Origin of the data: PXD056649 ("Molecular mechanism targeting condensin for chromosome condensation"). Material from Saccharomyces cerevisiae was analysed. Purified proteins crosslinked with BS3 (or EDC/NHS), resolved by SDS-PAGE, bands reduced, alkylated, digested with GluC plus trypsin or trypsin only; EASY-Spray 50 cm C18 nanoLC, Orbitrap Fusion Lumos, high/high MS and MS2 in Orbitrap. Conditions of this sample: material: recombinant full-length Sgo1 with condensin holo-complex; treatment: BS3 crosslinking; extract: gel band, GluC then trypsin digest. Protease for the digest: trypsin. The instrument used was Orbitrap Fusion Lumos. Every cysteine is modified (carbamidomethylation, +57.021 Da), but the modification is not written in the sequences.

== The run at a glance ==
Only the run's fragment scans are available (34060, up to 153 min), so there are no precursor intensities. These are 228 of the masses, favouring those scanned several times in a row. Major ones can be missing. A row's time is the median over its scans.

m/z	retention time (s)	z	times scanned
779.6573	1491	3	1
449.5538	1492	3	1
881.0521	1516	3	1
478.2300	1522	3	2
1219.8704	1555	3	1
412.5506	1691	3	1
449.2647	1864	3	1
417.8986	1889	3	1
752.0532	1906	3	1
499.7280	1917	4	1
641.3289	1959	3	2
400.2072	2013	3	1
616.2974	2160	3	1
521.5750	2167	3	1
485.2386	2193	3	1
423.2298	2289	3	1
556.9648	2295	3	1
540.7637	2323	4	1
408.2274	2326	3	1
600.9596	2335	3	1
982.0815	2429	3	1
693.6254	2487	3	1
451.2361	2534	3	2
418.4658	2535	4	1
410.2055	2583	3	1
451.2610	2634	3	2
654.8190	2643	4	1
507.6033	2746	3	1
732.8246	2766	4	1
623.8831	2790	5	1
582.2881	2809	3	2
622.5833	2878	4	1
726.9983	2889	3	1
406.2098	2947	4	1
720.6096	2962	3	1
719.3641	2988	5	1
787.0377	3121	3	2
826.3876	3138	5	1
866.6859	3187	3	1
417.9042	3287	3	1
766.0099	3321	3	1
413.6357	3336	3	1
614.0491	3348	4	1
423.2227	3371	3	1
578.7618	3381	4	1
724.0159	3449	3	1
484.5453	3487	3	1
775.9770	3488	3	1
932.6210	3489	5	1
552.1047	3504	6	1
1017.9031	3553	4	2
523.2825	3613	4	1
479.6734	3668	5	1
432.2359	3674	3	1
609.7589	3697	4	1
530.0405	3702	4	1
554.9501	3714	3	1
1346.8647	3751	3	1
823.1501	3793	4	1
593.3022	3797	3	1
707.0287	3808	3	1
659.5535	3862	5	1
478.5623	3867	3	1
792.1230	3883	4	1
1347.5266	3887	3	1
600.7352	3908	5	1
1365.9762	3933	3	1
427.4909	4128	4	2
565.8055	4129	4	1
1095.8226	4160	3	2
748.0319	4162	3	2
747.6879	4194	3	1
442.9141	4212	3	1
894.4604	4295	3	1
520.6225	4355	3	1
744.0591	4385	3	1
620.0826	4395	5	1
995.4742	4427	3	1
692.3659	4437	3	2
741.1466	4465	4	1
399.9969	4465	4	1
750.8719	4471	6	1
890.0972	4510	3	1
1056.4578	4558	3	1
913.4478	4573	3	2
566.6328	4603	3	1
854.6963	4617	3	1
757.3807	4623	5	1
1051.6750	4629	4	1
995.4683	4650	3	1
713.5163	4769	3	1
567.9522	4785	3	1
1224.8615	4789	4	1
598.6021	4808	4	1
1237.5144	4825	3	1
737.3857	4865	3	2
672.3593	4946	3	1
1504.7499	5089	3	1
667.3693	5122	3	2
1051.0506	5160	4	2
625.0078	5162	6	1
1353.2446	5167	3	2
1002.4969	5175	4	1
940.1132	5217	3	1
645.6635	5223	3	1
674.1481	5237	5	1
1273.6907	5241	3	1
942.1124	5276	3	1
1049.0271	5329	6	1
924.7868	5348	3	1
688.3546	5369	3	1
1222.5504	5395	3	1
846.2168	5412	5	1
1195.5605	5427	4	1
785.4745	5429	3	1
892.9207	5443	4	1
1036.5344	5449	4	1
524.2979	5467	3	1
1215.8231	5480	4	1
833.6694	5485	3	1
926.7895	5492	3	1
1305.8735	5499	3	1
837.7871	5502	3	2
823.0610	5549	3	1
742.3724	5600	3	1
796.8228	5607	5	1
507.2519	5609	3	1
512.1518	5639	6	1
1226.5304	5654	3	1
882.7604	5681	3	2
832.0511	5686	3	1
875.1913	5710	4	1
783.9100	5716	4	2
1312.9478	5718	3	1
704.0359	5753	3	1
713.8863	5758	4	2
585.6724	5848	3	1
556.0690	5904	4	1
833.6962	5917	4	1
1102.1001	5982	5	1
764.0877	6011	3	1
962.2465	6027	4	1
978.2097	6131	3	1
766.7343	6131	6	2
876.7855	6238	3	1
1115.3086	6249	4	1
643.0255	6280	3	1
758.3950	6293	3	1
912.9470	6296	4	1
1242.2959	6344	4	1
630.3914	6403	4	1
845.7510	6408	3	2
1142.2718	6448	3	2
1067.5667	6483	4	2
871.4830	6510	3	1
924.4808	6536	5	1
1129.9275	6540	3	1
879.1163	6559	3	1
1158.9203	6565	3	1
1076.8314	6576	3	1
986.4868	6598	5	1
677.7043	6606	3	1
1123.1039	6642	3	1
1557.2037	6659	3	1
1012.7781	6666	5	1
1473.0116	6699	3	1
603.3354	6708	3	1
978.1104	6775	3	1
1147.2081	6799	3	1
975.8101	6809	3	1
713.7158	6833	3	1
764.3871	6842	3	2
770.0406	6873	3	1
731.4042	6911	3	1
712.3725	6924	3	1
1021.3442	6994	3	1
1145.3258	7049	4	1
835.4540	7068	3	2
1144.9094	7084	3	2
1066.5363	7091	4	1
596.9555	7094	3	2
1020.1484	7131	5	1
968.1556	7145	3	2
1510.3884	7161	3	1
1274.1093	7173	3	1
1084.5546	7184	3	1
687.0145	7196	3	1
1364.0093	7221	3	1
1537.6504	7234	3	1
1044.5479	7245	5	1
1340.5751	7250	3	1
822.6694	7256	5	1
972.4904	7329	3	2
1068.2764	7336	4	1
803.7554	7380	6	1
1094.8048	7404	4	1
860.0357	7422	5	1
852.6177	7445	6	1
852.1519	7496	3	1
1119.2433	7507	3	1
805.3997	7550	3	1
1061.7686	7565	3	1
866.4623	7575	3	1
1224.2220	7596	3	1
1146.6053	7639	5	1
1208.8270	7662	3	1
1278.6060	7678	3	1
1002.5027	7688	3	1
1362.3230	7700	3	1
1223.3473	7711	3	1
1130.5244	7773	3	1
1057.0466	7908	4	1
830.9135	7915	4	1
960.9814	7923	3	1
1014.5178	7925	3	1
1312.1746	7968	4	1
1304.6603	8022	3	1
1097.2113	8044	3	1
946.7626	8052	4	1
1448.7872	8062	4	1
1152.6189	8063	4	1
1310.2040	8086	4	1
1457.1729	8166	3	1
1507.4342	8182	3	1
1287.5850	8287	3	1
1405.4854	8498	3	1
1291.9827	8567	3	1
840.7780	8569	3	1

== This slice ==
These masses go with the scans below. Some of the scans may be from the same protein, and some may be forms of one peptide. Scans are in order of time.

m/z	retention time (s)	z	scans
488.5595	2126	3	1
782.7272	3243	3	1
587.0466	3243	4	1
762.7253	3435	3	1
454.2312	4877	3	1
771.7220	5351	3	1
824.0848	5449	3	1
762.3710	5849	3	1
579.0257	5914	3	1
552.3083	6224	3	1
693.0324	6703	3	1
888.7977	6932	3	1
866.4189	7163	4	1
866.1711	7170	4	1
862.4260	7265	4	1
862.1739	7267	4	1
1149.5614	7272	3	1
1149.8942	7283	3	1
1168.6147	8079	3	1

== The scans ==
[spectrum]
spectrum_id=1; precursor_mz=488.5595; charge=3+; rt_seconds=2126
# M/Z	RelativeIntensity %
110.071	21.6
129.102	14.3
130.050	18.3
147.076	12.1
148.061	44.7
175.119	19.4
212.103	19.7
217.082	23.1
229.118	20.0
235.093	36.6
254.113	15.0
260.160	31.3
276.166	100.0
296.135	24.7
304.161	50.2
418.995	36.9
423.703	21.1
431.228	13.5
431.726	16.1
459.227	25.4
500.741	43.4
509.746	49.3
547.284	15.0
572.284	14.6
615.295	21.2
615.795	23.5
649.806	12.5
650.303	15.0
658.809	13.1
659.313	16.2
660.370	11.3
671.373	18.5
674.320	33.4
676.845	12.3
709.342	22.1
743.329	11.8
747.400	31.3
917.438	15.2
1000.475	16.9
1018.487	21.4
Peptide matches:
1) SAHYLHHATPNSE (confidence 0.99)
Source protein: Transposon Ty2-GR1 Gag-Pol polyprotein (TY2B-GR1, Q12337) (or a close relative)
What each peak is:
  509.746 b9^2
  148.061 y1
  500.741 b9-18^2
  235.093 y2
  459.227 b8^2
  296.135 b3
  615.795 b11^2 13C
  217.082 y2-18
  709.342 b6
  110.071 Imm-H
  1018.487 b9
  615.295 b11^2
  423.703 b7^2
  212.103 PN internal
  130.050 y1-18
  1000.475 b9-18
  659.313 b12^2 13C
  917.438 b8
  650.303 b12-17^2
  572.284 b5
  658.809 b12^2
  649.806 b12-18^2

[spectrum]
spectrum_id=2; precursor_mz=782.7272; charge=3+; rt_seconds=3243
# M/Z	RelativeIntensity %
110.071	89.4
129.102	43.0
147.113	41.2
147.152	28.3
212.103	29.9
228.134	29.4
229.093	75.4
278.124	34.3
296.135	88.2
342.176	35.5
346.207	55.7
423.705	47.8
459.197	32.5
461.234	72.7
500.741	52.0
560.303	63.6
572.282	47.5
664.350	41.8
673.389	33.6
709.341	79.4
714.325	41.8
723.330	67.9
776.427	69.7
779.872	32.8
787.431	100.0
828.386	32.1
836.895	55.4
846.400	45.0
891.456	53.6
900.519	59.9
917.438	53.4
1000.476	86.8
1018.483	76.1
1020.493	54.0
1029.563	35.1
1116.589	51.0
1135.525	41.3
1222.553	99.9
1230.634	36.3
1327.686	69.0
Peptide matches:
1) SAHYLHHATPNSEINIVDAQK via the M+1 peak (confidence 0.99)
Source protein: Transposon Ty2-GR1 Gag-Pol polyprotein (TY2B-GR1, Q12337) (or a close relative)
What each peak is:
  787.431 y7
  110.071 Imm-H
  296.135 b3
  1000.476 b18^2
  709.341 b6
  1018.483 b9
  461.234 y4
  1327.686 y12
  723.330 b13^2
  560.303 y5
  900.519 y8
  346.207 y3
  836.895 b15^2
  917.438 b8
  500.741 b9-18^2
  1116.589 y10
  423.705 b7^2
  572.282 b5
  846.400 b7
  129.102 y1-18
  664.350 y12^2
  714.325 b13-18^2
  147.113 y1
  1230.634 y11
  1029.563 y9
  278.124 b3-18
  673.389 y6
  779.872 b14^2
  459.197 b4
  828.386 b7-18
  212.103 PN internal
  228.134 IN internal

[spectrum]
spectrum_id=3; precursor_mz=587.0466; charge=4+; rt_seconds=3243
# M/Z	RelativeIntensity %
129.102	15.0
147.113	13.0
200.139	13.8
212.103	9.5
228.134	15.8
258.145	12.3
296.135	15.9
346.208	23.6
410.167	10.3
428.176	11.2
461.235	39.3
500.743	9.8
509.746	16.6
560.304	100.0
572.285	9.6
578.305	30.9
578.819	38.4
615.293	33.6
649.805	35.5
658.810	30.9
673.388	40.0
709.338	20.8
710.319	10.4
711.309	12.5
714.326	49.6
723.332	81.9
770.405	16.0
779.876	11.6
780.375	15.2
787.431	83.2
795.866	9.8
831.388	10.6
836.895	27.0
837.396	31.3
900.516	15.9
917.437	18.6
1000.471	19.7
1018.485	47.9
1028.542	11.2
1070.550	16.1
Compared with scan 1, the neutral mass is about 881.50 Da heavier. Recurring here: scan 1's b3, b5, b6, b8, b9, b9^2, b11^2 and b12^2.
Peptide matches:
1) SAHYLHHATPNSEINIVDAQK (confidence 0.99)
Source protein: Transposon Ty2-GR1 Gag-Pol polyprotein (TY2B-GR1, Q12337) (or a close relative)
What each peak is:
  560.304 y5
  787.431 y7
  723.332 b13^2
  714.326 b13-18^2
  1018.485 b9
  673.388 y6
  461.235 y4
  649.805 b12-18^2
  615.293 b11^2
  837.396 b15^2 13C
  658.810 b12^2
  836.895 b15^2
  346.208 y3
  709.338 b6
  917.437 b8
  509.746 b9^2
  770.405 y7-17
  900.516 y8
  296.135 b3
  228.134 IN internal
  780.375 b14^2 13C
  129.102 y1-18
  200.139 IN-28 internal
  147.113 y1
  258.145 y2-17
  779.876 b14^2
  428.176 PNSE internal
  500.743 b9-18^2
  572.285 b5
  212.103 PN internal

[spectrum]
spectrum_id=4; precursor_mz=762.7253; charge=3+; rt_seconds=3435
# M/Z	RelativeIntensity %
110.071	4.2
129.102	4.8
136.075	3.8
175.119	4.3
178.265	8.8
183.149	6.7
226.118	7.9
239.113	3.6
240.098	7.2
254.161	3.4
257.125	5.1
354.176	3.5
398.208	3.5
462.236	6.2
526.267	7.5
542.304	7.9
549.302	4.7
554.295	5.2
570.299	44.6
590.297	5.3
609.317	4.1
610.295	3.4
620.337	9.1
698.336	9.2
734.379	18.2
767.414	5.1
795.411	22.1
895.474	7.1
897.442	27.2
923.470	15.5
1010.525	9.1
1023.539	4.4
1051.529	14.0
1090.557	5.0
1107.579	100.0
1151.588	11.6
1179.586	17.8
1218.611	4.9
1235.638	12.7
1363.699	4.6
Peptide matches:
1) RPTSQPQQQQPLYNASLSSR (confidence 0.99)
Source protein: Serine/threonine-protein kinase Haspin homolog ALK1 (ALK1, P43633)
What each peak is:
  1107.579 y10
  570.299 b5
  897.442 y8
  795.411 b7
  734.379 y7
  1179.586 b10
  923.470 b8
  1051.529 b9
  1235.638 y11
  1151.588 a10
  620.337 y6
  1010.525 y9
  542.304 a5
  226.118 QP internal
  526.267 b9^2
  895.474 a8
  462.236 b8^2
  590.297 b10^2
  554.295 y10^2
  257.125 QQ internal
  767.414 a7
  1090.557 y10-17
  1218.611 y11-17
  549.302 y5
  1363.699 y12
  1023.539 a9
  175.119 y1
  609.317 y11-18^2
  136.075 Imm-Y
  398.208 b7^2
  354.176 QPQ internal
  610.295 PQQQQ internal
  254.161 b2

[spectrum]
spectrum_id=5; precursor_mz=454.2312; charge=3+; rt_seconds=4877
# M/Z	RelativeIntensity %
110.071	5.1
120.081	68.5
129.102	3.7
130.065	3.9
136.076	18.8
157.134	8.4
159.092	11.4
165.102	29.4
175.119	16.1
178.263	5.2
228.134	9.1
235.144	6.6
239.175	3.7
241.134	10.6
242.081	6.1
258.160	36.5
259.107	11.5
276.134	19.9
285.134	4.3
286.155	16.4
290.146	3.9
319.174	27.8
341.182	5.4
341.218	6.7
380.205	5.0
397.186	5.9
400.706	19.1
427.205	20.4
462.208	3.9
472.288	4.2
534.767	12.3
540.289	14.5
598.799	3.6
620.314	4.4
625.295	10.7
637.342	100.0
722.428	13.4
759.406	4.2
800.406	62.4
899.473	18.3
Peptide matches:
1) FQWVYPLHDR (confidence 0.99)
Source protein: Transposon Ty2-GR1 Gag-Pol polyprotein (TY2B-GR1, Q12337) (or a close relative)
What each peak is:
  637.342 y5
  120.081 Imm-F
  800.406 y6
  258.160 WV-28 internal
  319.174 y5^2
  427.205 y3
  276.134 b2
  400.706 y6^2
  136.076 Imm-Y
  899.473 y7
  286.155 WV internal
  175.119 y1
  540.289 y4
  534.767 y8-17^2
  259.107 b2-17
  159.092 Imm-W
  110.071 Imm-H
  620.314 y5-17
  462.208 b3
  290.146 y2
  598.799 y9-17^2

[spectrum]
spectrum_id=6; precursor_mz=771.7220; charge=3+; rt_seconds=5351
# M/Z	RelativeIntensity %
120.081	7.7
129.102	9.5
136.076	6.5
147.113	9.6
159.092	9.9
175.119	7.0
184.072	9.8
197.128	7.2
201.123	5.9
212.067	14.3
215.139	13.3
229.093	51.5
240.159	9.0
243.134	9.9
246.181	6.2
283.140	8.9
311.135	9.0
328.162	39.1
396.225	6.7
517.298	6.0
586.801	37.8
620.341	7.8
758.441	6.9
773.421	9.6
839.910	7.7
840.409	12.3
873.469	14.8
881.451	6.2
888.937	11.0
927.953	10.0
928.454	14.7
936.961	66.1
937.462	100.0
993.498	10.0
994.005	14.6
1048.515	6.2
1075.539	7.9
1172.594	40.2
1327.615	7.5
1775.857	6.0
Peptide matches:
1) NNVLPPHTLTSEENFSTWVK (confidence 0.99)
Source protein: Transposon Ty2-GR1 Gag-Pol polyprotein (TY2B-GR1, Q12337) (or a close relative)
What each peak is:
  937.462 y16^2 13C
  936.961 y16^2
  229.093 b2
  328.162 b3
  928.454 y16-17^2
  994.005 y17^2 13C
  212.067 b2-17
  215.139 TL internal
  840.409 y14^2 13C
  927.953 y16-18^2
  993.498 y17^2
  159.092 Imm-W
  147.113 y1
  129.102 y1-18
  311.135 b3-17
  620.341 y5
  839.910 y14^2
  120.081 Imm-F
  1327.615 y11
  197.128 TL-18 internal
  246.181 y2
  881.451 y7
  1775.857 y15

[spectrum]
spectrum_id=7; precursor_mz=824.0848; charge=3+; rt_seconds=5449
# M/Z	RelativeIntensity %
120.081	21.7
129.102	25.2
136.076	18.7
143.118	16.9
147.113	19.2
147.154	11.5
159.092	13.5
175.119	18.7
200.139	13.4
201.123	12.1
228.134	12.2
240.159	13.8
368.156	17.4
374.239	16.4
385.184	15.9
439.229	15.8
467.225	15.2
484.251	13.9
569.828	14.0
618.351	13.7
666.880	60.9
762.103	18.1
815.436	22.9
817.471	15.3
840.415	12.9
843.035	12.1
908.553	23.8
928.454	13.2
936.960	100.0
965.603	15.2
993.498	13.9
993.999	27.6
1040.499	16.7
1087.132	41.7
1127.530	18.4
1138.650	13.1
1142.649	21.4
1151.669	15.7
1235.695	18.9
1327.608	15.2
Peptide matches:
1) VGNNVLPPHTLTSEENFSTWVK via the M+1 peak (confidence 0.60)
2) another sequence or form (confidence 0.40)
Source protein: Transposon Ty2-GR1 Gag-Pol polyprotein (TY2B-GR1, Q12337) (or a close relative), if the peptide is right
What each peak is:
  936.960 y16^2
  993.999 y17^2 13C
  129.102 a2
  120.081 Imm-F
  1142.649 b11
  147.113 y1
  368.156 b4-17
  385.184 b4
  467.225 b5-17
  1327.608 y11
  993.498 y17^2
  484.251 b5
  159.092 Imm-W
  928.454 y16-17^2

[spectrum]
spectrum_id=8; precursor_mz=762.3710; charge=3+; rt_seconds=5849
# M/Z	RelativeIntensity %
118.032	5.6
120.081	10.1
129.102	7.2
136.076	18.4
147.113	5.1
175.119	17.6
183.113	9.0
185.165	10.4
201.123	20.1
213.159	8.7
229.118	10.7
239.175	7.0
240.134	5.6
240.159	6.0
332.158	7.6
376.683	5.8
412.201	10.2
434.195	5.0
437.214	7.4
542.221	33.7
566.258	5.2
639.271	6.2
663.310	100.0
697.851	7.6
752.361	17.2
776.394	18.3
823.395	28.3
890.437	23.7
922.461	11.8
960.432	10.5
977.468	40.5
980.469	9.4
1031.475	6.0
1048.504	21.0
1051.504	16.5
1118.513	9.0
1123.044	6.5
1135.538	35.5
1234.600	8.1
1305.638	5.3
Peptide matches:
1) EVPSNQDPLAVSASNLPEFDR (confidence 0.99)
Source protein: Transposon Ty2-GR1 Gag-Pol polyprotein (TY2B-GR1, Q12337) (or a close relative)
What each peak is:
  663.310 y5
  977.468 y8
  1135.538 y10
  542.221 PSNQD internal
  890.437 y7
  1048.504 y9
  201.123 a2
  776.394 y6
  175.119 y1
  1051.504 b10
  229.118 b2
  120.081 Imm-F
  980.469 b9
  1118.513 y10-17
  1234.600 y11
  332.158 y5^2
  437.214 y3
  639.271 PSNQDP internal
  1031.475 y9-17
  1305.638 y12
  566.258 y4

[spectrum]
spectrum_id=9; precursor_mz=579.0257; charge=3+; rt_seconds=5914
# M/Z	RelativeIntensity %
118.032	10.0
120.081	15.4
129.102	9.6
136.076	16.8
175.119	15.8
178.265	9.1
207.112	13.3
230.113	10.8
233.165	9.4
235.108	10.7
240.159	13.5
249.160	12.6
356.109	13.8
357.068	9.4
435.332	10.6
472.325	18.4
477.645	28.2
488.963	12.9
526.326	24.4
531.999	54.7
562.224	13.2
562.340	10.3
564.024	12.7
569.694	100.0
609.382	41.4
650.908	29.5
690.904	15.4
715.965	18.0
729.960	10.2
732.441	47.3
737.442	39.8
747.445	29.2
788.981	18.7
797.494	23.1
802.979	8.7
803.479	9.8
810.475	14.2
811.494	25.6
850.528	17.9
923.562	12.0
Peptide matches: none found

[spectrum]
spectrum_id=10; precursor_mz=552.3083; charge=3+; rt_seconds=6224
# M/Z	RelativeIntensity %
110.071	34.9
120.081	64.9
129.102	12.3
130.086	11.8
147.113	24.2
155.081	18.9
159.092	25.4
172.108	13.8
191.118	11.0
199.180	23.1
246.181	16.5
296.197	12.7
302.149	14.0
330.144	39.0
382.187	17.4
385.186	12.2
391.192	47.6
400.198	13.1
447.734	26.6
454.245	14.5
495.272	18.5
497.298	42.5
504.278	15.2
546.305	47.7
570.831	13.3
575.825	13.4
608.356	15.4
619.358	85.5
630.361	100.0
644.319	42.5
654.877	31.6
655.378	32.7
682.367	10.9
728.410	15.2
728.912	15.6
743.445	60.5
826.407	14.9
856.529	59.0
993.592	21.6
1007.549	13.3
Peptide matches:
1) QAFAPFHLLPTWVK (confidence 0.99)
Source protein: Transposon Ty2-GR1 Gag-Pol polyprotein (TY2B-GR1, Q12337) (or a close relative)
What each peak is:
  630.361 y5
  619.358 y10^2
  120.081 Imm-F
  743.445 y6
  856.529 y7
  546.305 precursor-18^3
  391.192 b7-18^2
  644.319 b6-18
  497.298 y8^2
  330.144 b3-17
  110.071 Imm-H
  655.378 y11^2 13C
  654.877 y11^2
  447.734 b8-18^2
  159.092 Imm-W
  147.113 y1
  993.592 y8
  495.272 PFHL internal
  382.187 PFH internal
  246.181 y2
  728.912 y12^2 13C
  608.356 PFHLL internal
  728.410 y12^2
  504.278 b9-18^2
  172.108 a2
  570.831 y9^2
  1007.549 b9-18
  400.198 b7^2
  129.102 y1-18
  385.186 PTW internal
  130.086 y1-17

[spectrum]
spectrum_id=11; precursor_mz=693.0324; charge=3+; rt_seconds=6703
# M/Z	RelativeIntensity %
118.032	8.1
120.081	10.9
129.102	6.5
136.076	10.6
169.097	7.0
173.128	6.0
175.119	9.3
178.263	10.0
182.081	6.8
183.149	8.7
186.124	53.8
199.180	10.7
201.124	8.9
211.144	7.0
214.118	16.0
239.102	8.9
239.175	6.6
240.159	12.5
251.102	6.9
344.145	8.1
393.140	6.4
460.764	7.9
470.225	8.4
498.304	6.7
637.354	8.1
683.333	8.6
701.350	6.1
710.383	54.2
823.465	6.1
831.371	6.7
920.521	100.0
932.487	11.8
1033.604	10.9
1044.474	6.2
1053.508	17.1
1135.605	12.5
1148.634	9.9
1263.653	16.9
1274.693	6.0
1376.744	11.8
Peptide matches:
1) NVTADSILDDLPLPDLTHK (confidence 0.99)
Source protein: Transposon Ty2-GR1 Gag-Pol polyprotein (TY2B-GR1, Q12337) (or a close relative)
What each peak is:
  920.521 y8
  710.383 y6
  186.124 a2
  1263.653 y11
  214.118 b2
  1376.744 y12
  932.487 y17^2
  1033.604 y9
  1148.634 y10
  201.124 VT internal
  183.149 LP-28 internal
  683.333 b7-18
  344.145 LDD internal
  637.354 PLPDLT internal
  460.764 y8^2
  211.144 LP internal
  498.304 y4
  129.102 y1-18
  1044.474 b10
  823.465 y7
  701.350 b7
  173.128 VT-28 internal

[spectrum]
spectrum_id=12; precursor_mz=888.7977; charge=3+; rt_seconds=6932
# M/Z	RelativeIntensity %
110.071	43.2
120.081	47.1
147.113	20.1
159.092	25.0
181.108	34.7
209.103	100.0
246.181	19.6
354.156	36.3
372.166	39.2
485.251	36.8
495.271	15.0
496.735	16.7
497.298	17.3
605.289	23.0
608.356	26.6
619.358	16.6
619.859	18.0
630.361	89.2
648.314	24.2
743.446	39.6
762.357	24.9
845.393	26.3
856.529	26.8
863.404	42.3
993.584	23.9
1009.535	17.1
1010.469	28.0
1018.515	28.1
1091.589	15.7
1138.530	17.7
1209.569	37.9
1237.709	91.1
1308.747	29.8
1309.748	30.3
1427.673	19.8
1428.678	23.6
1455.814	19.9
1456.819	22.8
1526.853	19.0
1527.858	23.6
Compared with scan 10, the neutral mass is about 1009.47 Da heavier. Shared peaks include that scan's y1, y2, y5, y6, y7, y8, y8^2 and y10^2.
Peptide matches:
1) HAYIYNTFQAFAPFHLLPTWVK (confidence 0.99)
Source protein: Transposon Ty2-GR1 Gag-Pol polyprotein (TY2B-GR1, Q12337) (or a close relative)
What each peak is:
  209.103 b2
  1237.709 y10
  630.361 y5
  120.081 Imm-F
  110.071 Imm-H
  863.404 b7
  743.446 y6
  372.166 b3
  1209.569 b10
  485.251 b4
  354.156 b3-18
  181.108 a2
  1309.748 y11 13C
  1308.747 y11
  1010.469 b8
  856.529 y7
  608.356 PFHLL internal
  845.393 b7-18
  159.092 Imm-W
  762.357 b6
  648.314 b5
  993.584 y8
  1428.678 b12 13C
  1527.858 y13 13C
  605.289 b10^2
  1456.819 y12 13C
  147.113 y1
  1455.814 y12
  1427.673 b12
  246.181 y2
  1526.853 y13
  619.859 y10^2 13C
  1138.530 b9
  497.298 y8^2
  496.735 b8-18^2
  619.358 y10^2
  495.271 PFHL internal

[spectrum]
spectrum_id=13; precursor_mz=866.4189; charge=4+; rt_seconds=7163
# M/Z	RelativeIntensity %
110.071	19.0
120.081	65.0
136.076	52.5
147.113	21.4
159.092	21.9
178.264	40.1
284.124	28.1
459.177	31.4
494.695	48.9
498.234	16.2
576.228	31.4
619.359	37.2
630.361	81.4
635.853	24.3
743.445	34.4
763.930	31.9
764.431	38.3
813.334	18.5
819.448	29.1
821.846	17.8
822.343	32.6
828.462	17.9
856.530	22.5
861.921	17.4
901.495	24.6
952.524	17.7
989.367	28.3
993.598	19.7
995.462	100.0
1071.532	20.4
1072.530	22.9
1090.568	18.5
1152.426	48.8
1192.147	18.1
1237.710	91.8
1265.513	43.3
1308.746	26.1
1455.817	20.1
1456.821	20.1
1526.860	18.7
Relative to scan 12, this peptide measures about 798.28 Da heavier. The peaks in common include scan 12's y6, y7, y8, y10, y10^2, y11, y12 and y13.
Peptide matches:
1) Q[Deamidated]M[Oxidation]TYEEHAYIYNTFQAFAPFHLLPTWVK (confidence 0.70)
2) another sequence or form (confidence 0.30)
Source protein: Transposon Ty2-GR1 Gag-Pol polyprotein (TY2B-GR1, Q12337) (or a close relative), if the peptide is right
What each peak is:
  1237.710 y10
  630.361 y5
  120.081 Imm-F
  136.076 Imm-Y
  1152.426 b9-18
  1265.513 b10-18
  764.431 y13^2 13C
  619.359 y10^2
  743.445 y6
  822.343 b13-18^2
  763.930 y13^2
  819.448 y14-17^2
  989.367 b8-18
  1308.746 y11
  901.495 y15^2
  856.530 y7
  159.092 Imm-W
  147.113 y1
  1456.821 y12 13C
  1455.817 y12
  993.598 y8
  110.071 Imm-H
  1526.860 y13
  1090.568 y18^2
  861.921 precursor-18^4

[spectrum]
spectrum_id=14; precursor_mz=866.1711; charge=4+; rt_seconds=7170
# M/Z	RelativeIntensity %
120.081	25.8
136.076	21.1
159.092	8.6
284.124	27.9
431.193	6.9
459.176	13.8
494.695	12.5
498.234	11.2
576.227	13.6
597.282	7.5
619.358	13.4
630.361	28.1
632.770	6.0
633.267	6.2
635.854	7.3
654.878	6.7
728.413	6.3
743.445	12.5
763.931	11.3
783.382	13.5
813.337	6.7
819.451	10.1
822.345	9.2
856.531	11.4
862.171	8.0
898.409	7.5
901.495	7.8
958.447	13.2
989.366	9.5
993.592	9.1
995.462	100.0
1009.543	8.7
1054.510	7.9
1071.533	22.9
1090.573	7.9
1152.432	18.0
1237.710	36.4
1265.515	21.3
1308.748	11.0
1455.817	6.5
Relative to scan 12, the neutral mass is about 797.28 Da heavier. Recurring here: that scan's y5, y6, y7, y8, y10, y10^2, y11 and y12.
Peptide matches:
1) QM[Oxidation]TYEEHAYIYNTFQAFAPFHLLPTWVK (confidence 0.90)
Source protein: Transposon Ty2-GR1 Gag-Pol polyprotein (TY2B-GR1, Q12337) (or a close relative)
What each peak is:
  1237.710 y10
  630.361 y5
  120.081 Imm-F
  1265.515 b10-17
  136.076 Imm-Y
  1152.432 b9-17
  459.176 b7-18^2
  576.227 b9-18^2
  619.358 y10^2
  494.695 b8-18^2
  743.445 y6
  856.531 y7
  763.931 y13^2
  1308.748 y11
  819.451 y14-17^2
  989.366 b8-17
  822.345 b13-17^2
  993.592 y8
  159.092 Imm-W
  1090.573 y18^2
  901.495 y15^2
  654.878 y11^2
  1455.817 y12
  728.413 y12^2
  633.267 b10-17^2
  632.770 b10-18^2

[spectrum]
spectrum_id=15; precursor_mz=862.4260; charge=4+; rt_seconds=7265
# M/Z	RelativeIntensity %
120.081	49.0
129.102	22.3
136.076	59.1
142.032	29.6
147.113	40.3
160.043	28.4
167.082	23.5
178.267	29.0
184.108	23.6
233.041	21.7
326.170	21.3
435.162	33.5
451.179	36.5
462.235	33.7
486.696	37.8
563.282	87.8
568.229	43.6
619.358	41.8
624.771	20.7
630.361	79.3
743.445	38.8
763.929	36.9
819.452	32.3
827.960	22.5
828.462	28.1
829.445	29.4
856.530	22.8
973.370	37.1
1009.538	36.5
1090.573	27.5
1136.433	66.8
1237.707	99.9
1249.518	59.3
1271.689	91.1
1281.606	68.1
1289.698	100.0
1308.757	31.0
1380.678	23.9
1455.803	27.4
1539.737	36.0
Peptide matches:
1) QMTYEEHAYIYNTFQAFAPFHLLPTWVK via the M+1 peak (confidence 0.90)
Source protein: Transposon Ty2-GR1 Gag-Pol polyprotein (TY2B-GR1, Q12337) (or a close relative)
What each peak is:
  1237.707 y10
  630.361 y5
  1136.433 b9-17
  1249.518 b10-17
  136.076 Imm-Y
  120.081 Imm-F
  568.229 b9-18^2
  619.358 y10^2
  147.113 y1
  743.445 y6
  486.696 b8-18^2
  973.370 b8-17
  763.929 y13^2
  451.179 b7-18^2
  819.452 y14-17^2
  1308.757 y11
  828.462 y14^2 13C
  1090.573 y18^2
  1455.803 y12
  856.530 y7
  827.960 y14^2
  129.102 y1-18
  624.771 b10-18^2

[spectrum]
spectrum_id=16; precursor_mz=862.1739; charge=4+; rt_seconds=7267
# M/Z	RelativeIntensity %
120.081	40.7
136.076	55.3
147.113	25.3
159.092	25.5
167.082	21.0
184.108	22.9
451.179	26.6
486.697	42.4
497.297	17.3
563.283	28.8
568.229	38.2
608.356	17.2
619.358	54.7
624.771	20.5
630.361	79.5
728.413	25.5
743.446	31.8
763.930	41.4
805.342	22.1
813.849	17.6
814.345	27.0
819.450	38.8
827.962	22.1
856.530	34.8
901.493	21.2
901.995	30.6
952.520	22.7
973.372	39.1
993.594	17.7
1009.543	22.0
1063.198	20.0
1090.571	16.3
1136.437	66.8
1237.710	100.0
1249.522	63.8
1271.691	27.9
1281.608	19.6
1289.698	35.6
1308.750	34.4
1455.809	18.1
Relative to scan 14, the neutral mass is about 15.99 Da lighter. The peaks in common include that scan's y10, y10^2, y11, y12, y12^2, y13^2, y15^2 and y18^2.
Peptide matches:
1) QMTYEEHAYIYNTFQAFAPFHLLPTWVK (confidence 0.90)
Source protein: Transposon Ty2-GR1 Gag-Pol polyprotein (TY2B-GR1, Q12337) (or a close relative)
What each peak is:
  1237.710 y10
  630.361 y5
  1136.437 b9-17
  1249.522 b10-17
  136.076 Imm-Y
  619.358 y10^2
  486.697 b8-18^2
  763.930 y13^2
  120.081 Imm-F
  973.372 b8-17
  819.450 y14-17^2
  568.229 b9-18^2
  856.530 y7
  1308.750 y11
  743.446 y6
  901.995 y15^2 13C
  814.345 b13-17^2
  451.179 b7-18^2
  728.413 y12^2
  159.092 Imm-W
  147.113 y1
  827.962 y14^2
  901.493 y15^2
  624.771 b10-18^2
  1455.809 y12
  993.594 y8
  813.849 b13-18^2
  497.297 y8^2
  608.356 PFHLL internal
  1090.571 y18^2

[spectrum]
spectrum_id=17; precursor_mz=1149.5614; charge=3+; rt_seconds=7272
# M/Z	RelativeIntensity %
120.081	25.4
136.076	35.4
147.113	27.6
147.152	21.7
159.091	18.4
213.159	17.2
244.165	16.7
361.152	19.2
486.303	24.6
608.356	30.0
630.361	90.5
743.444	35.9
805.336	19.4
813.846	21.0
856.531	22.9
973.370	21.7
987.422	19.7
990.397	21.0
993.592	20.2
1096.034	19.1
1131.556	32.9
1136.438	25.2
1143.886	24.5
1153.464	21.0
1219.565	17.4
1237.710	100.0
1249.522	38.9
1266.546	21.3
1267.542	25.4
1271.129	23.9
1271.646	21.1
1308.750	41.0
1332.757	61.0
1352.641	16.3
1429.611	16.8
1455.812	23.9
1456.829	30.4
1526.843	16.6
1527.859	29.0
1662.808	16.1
Peptide matches:
1) QMTYEEHAYIYNTFQAFAPFHLLPTWVK via the M+1 peak (confidence 0.85)
2) another sequence or form (confidence 0.15)
Source protein: Transposon Ty2-GR1 Gag-Pol polyprotein (TY2B-GR1, Q12337) (or a close relative)
What each peak is:
  1237.710 y10
  630.361 y5
  1308.750 y11
  1249.522 b10-17
  743.444 y6
  136.076 Imm-Y
  608.356 PFHLL internal
  1527.859 y13 13C
  147.113 y1
  120.081 Imm-F
  1267.542 b10 13C
  1136.438 b9-17
  1455.812 y12
  856.531 y7
  973.370 b8-17
  1266.546 b10
  990.397 b8
  1153.464 b9
  813.846 b13-18^2
  993.592 y8
  987.422 b16-17^2
  361.152 b3
  159.091 Imm-W
  1429.611 b11
  1526.843 y13

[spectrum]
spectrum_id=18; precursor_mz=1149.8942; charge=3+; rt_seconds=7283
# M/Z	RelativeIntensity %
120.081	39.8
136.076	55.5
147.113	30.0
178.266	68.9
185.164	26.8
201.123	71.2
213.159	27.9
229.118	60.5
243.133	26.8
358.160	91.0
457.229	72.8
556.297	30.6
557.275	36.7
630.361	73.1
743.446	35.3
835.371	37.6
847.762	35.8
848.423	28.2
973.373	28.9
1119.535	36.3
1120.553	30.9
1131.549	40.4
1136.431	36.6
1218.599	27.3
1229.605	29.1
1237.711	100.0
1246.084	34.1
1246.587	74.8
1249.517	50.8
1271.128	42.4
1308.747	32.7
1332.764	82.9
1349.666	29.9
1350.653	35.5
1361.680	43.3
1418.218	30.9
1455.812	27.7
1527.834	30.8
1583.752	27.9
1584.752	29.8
Peptide matches:
1) QMTYEEHAYIYNTFQAFAPFHLLPTWVK via the M+2 peak (confidence 0.35)
2) QMTYEEHAYIYN[Deamidated]TFQAFAPFHLLPTWVK via the M+1 peak (confidence 0.15)
3) Q[Deamidated]MTYEEHAYIYNTFQAFAPFHLLPTWVK via the M+1 peak (confidence 0.05)
4) another sequence or form (confidence 0.45)
Source protein: Transposon Ty2-GR1 Gag-Pol polyprotein (TY2B-GR1, Q12337) (or a close relative), if the peptide is right
What each peak is (best match):
  1237.711 y10
  630.361 y5
  136.076 Imm-Y
  1249.517 b10-17
  120.081 Imm-F
  1136.431 b9-17
  743.446 y6
  1308.747 y11
  147.113 y1
  973.373 b8-17
  1455.812 y12

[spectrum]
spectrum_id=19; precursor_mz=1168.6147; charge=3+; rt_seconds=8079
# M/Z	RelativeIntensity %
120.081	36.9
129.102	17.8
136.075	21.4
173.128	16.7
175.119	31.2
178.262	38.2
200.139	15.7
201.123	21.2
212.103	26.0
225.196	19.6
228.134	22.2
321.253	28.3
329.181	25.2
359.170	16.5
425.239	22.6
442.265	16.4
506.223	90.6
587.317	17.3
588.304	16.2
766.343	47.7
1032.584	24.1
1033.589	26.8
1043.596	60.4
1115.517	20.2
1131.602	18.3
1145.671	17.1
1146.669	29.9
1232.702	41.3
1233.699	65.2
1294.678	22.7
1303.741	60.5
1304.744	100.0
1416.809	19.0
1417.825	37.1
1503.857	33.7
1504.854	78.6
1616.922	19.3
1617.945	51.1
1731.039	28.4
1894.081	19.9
Peptide matches: none found

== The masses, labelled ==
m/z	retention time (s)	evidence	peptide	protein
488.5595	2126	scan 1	SAHYLHHATPNSE	TY2B-GR1 (or a close relative)
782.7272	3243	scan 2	SAHYLHHATPNSEINIVDAQK via the M+1 peak	TY2B-GR1 (or a close relative)
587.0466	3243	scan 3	SAHYLHHATPNSEINIVDAQK	TY2B-GR1 (or a close relative)
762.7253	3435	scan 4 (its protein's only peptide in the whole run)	RPTSQPQQQQPLYNASLSSR	ALK1 (rests on one peptide)
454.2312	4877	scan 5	FQWVYPLHDR	TY2B-GR1 (or a close relative)
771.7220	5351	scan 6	NNVLPPHTLTSEENFSTWVK	TY2B-GR1 (or a close relative)
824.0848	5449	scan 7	VGNNVLPPHTLTSEENFSTWVK via the M+1 peak (uncertain)	TY2B-GR1 (or a close relative), if the peptide is right
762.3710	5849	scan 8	EVPSNQDPLAVSASNLPEFDR	TY2B-GR1 (or a close relative)
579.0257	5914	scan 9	unknown	-
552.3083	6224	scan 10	QAFAPFHLLPTWVK	TY2B-GR1 (or a close relative)
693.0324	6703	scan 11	NVTADSILDDLPLPDLTHK	TY2B-GR1 (or a close relative)
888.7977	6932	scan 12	HAYIYNTFQAFAPFHLLPTWVK	TY2B-GR1 (or a close relative)
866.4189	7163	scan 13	Q[Deamidated]M[Oxidation]TYEEHAYIYNTFQAFAPFHLLPTWVK (uncertain)	TY2B-GR1 (or a close relative), if the peptide is right
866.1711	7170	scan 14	QM[Oxidation]TYEEHAYIYNTFQAFAPFHLLPTWVK	TY2B-GR1 (or a close relative)
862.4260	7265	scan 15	QMTYEEHAYIYNTFQAFAPFHLLPTWVK via the M+1 peak	TY2B-GR1 (or a close relative)
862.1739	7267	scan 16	QMTYEEHAYIYNTFQAFAPFHLLPTWVK	TY2B-GR1 (or a close relative)
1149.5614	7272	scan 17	QMTYEEHAYIYNTFQAFAPFHLLPTWVK via the M+1 peak	TY2B-GR1 (or a close relative)
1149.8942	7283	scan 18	QMTYEEHAYIYNTFQAFAPFHLLPTWVK via the M+2 peak (only a guess)	TY2B-GR1 (or a close relative), if the peptide is right
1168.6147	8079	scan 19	unknown	-

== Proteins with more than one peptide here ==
- Scans 1, 2, 3, 5, 6, 8, 10, 11, 12, 14, 15, 16 and 17: 9 peptides of Transposon Ty2-GR1 Gag-Pol polyprotein (TY2B-GR1, Q12337). These scans cover residues 25-45, 163-182, 207-234, 467-487, 693-702 and 1136-1154 of its 1770 residues. Each could also come from a close relative. Scans 7, 13 and 18 may belong here too.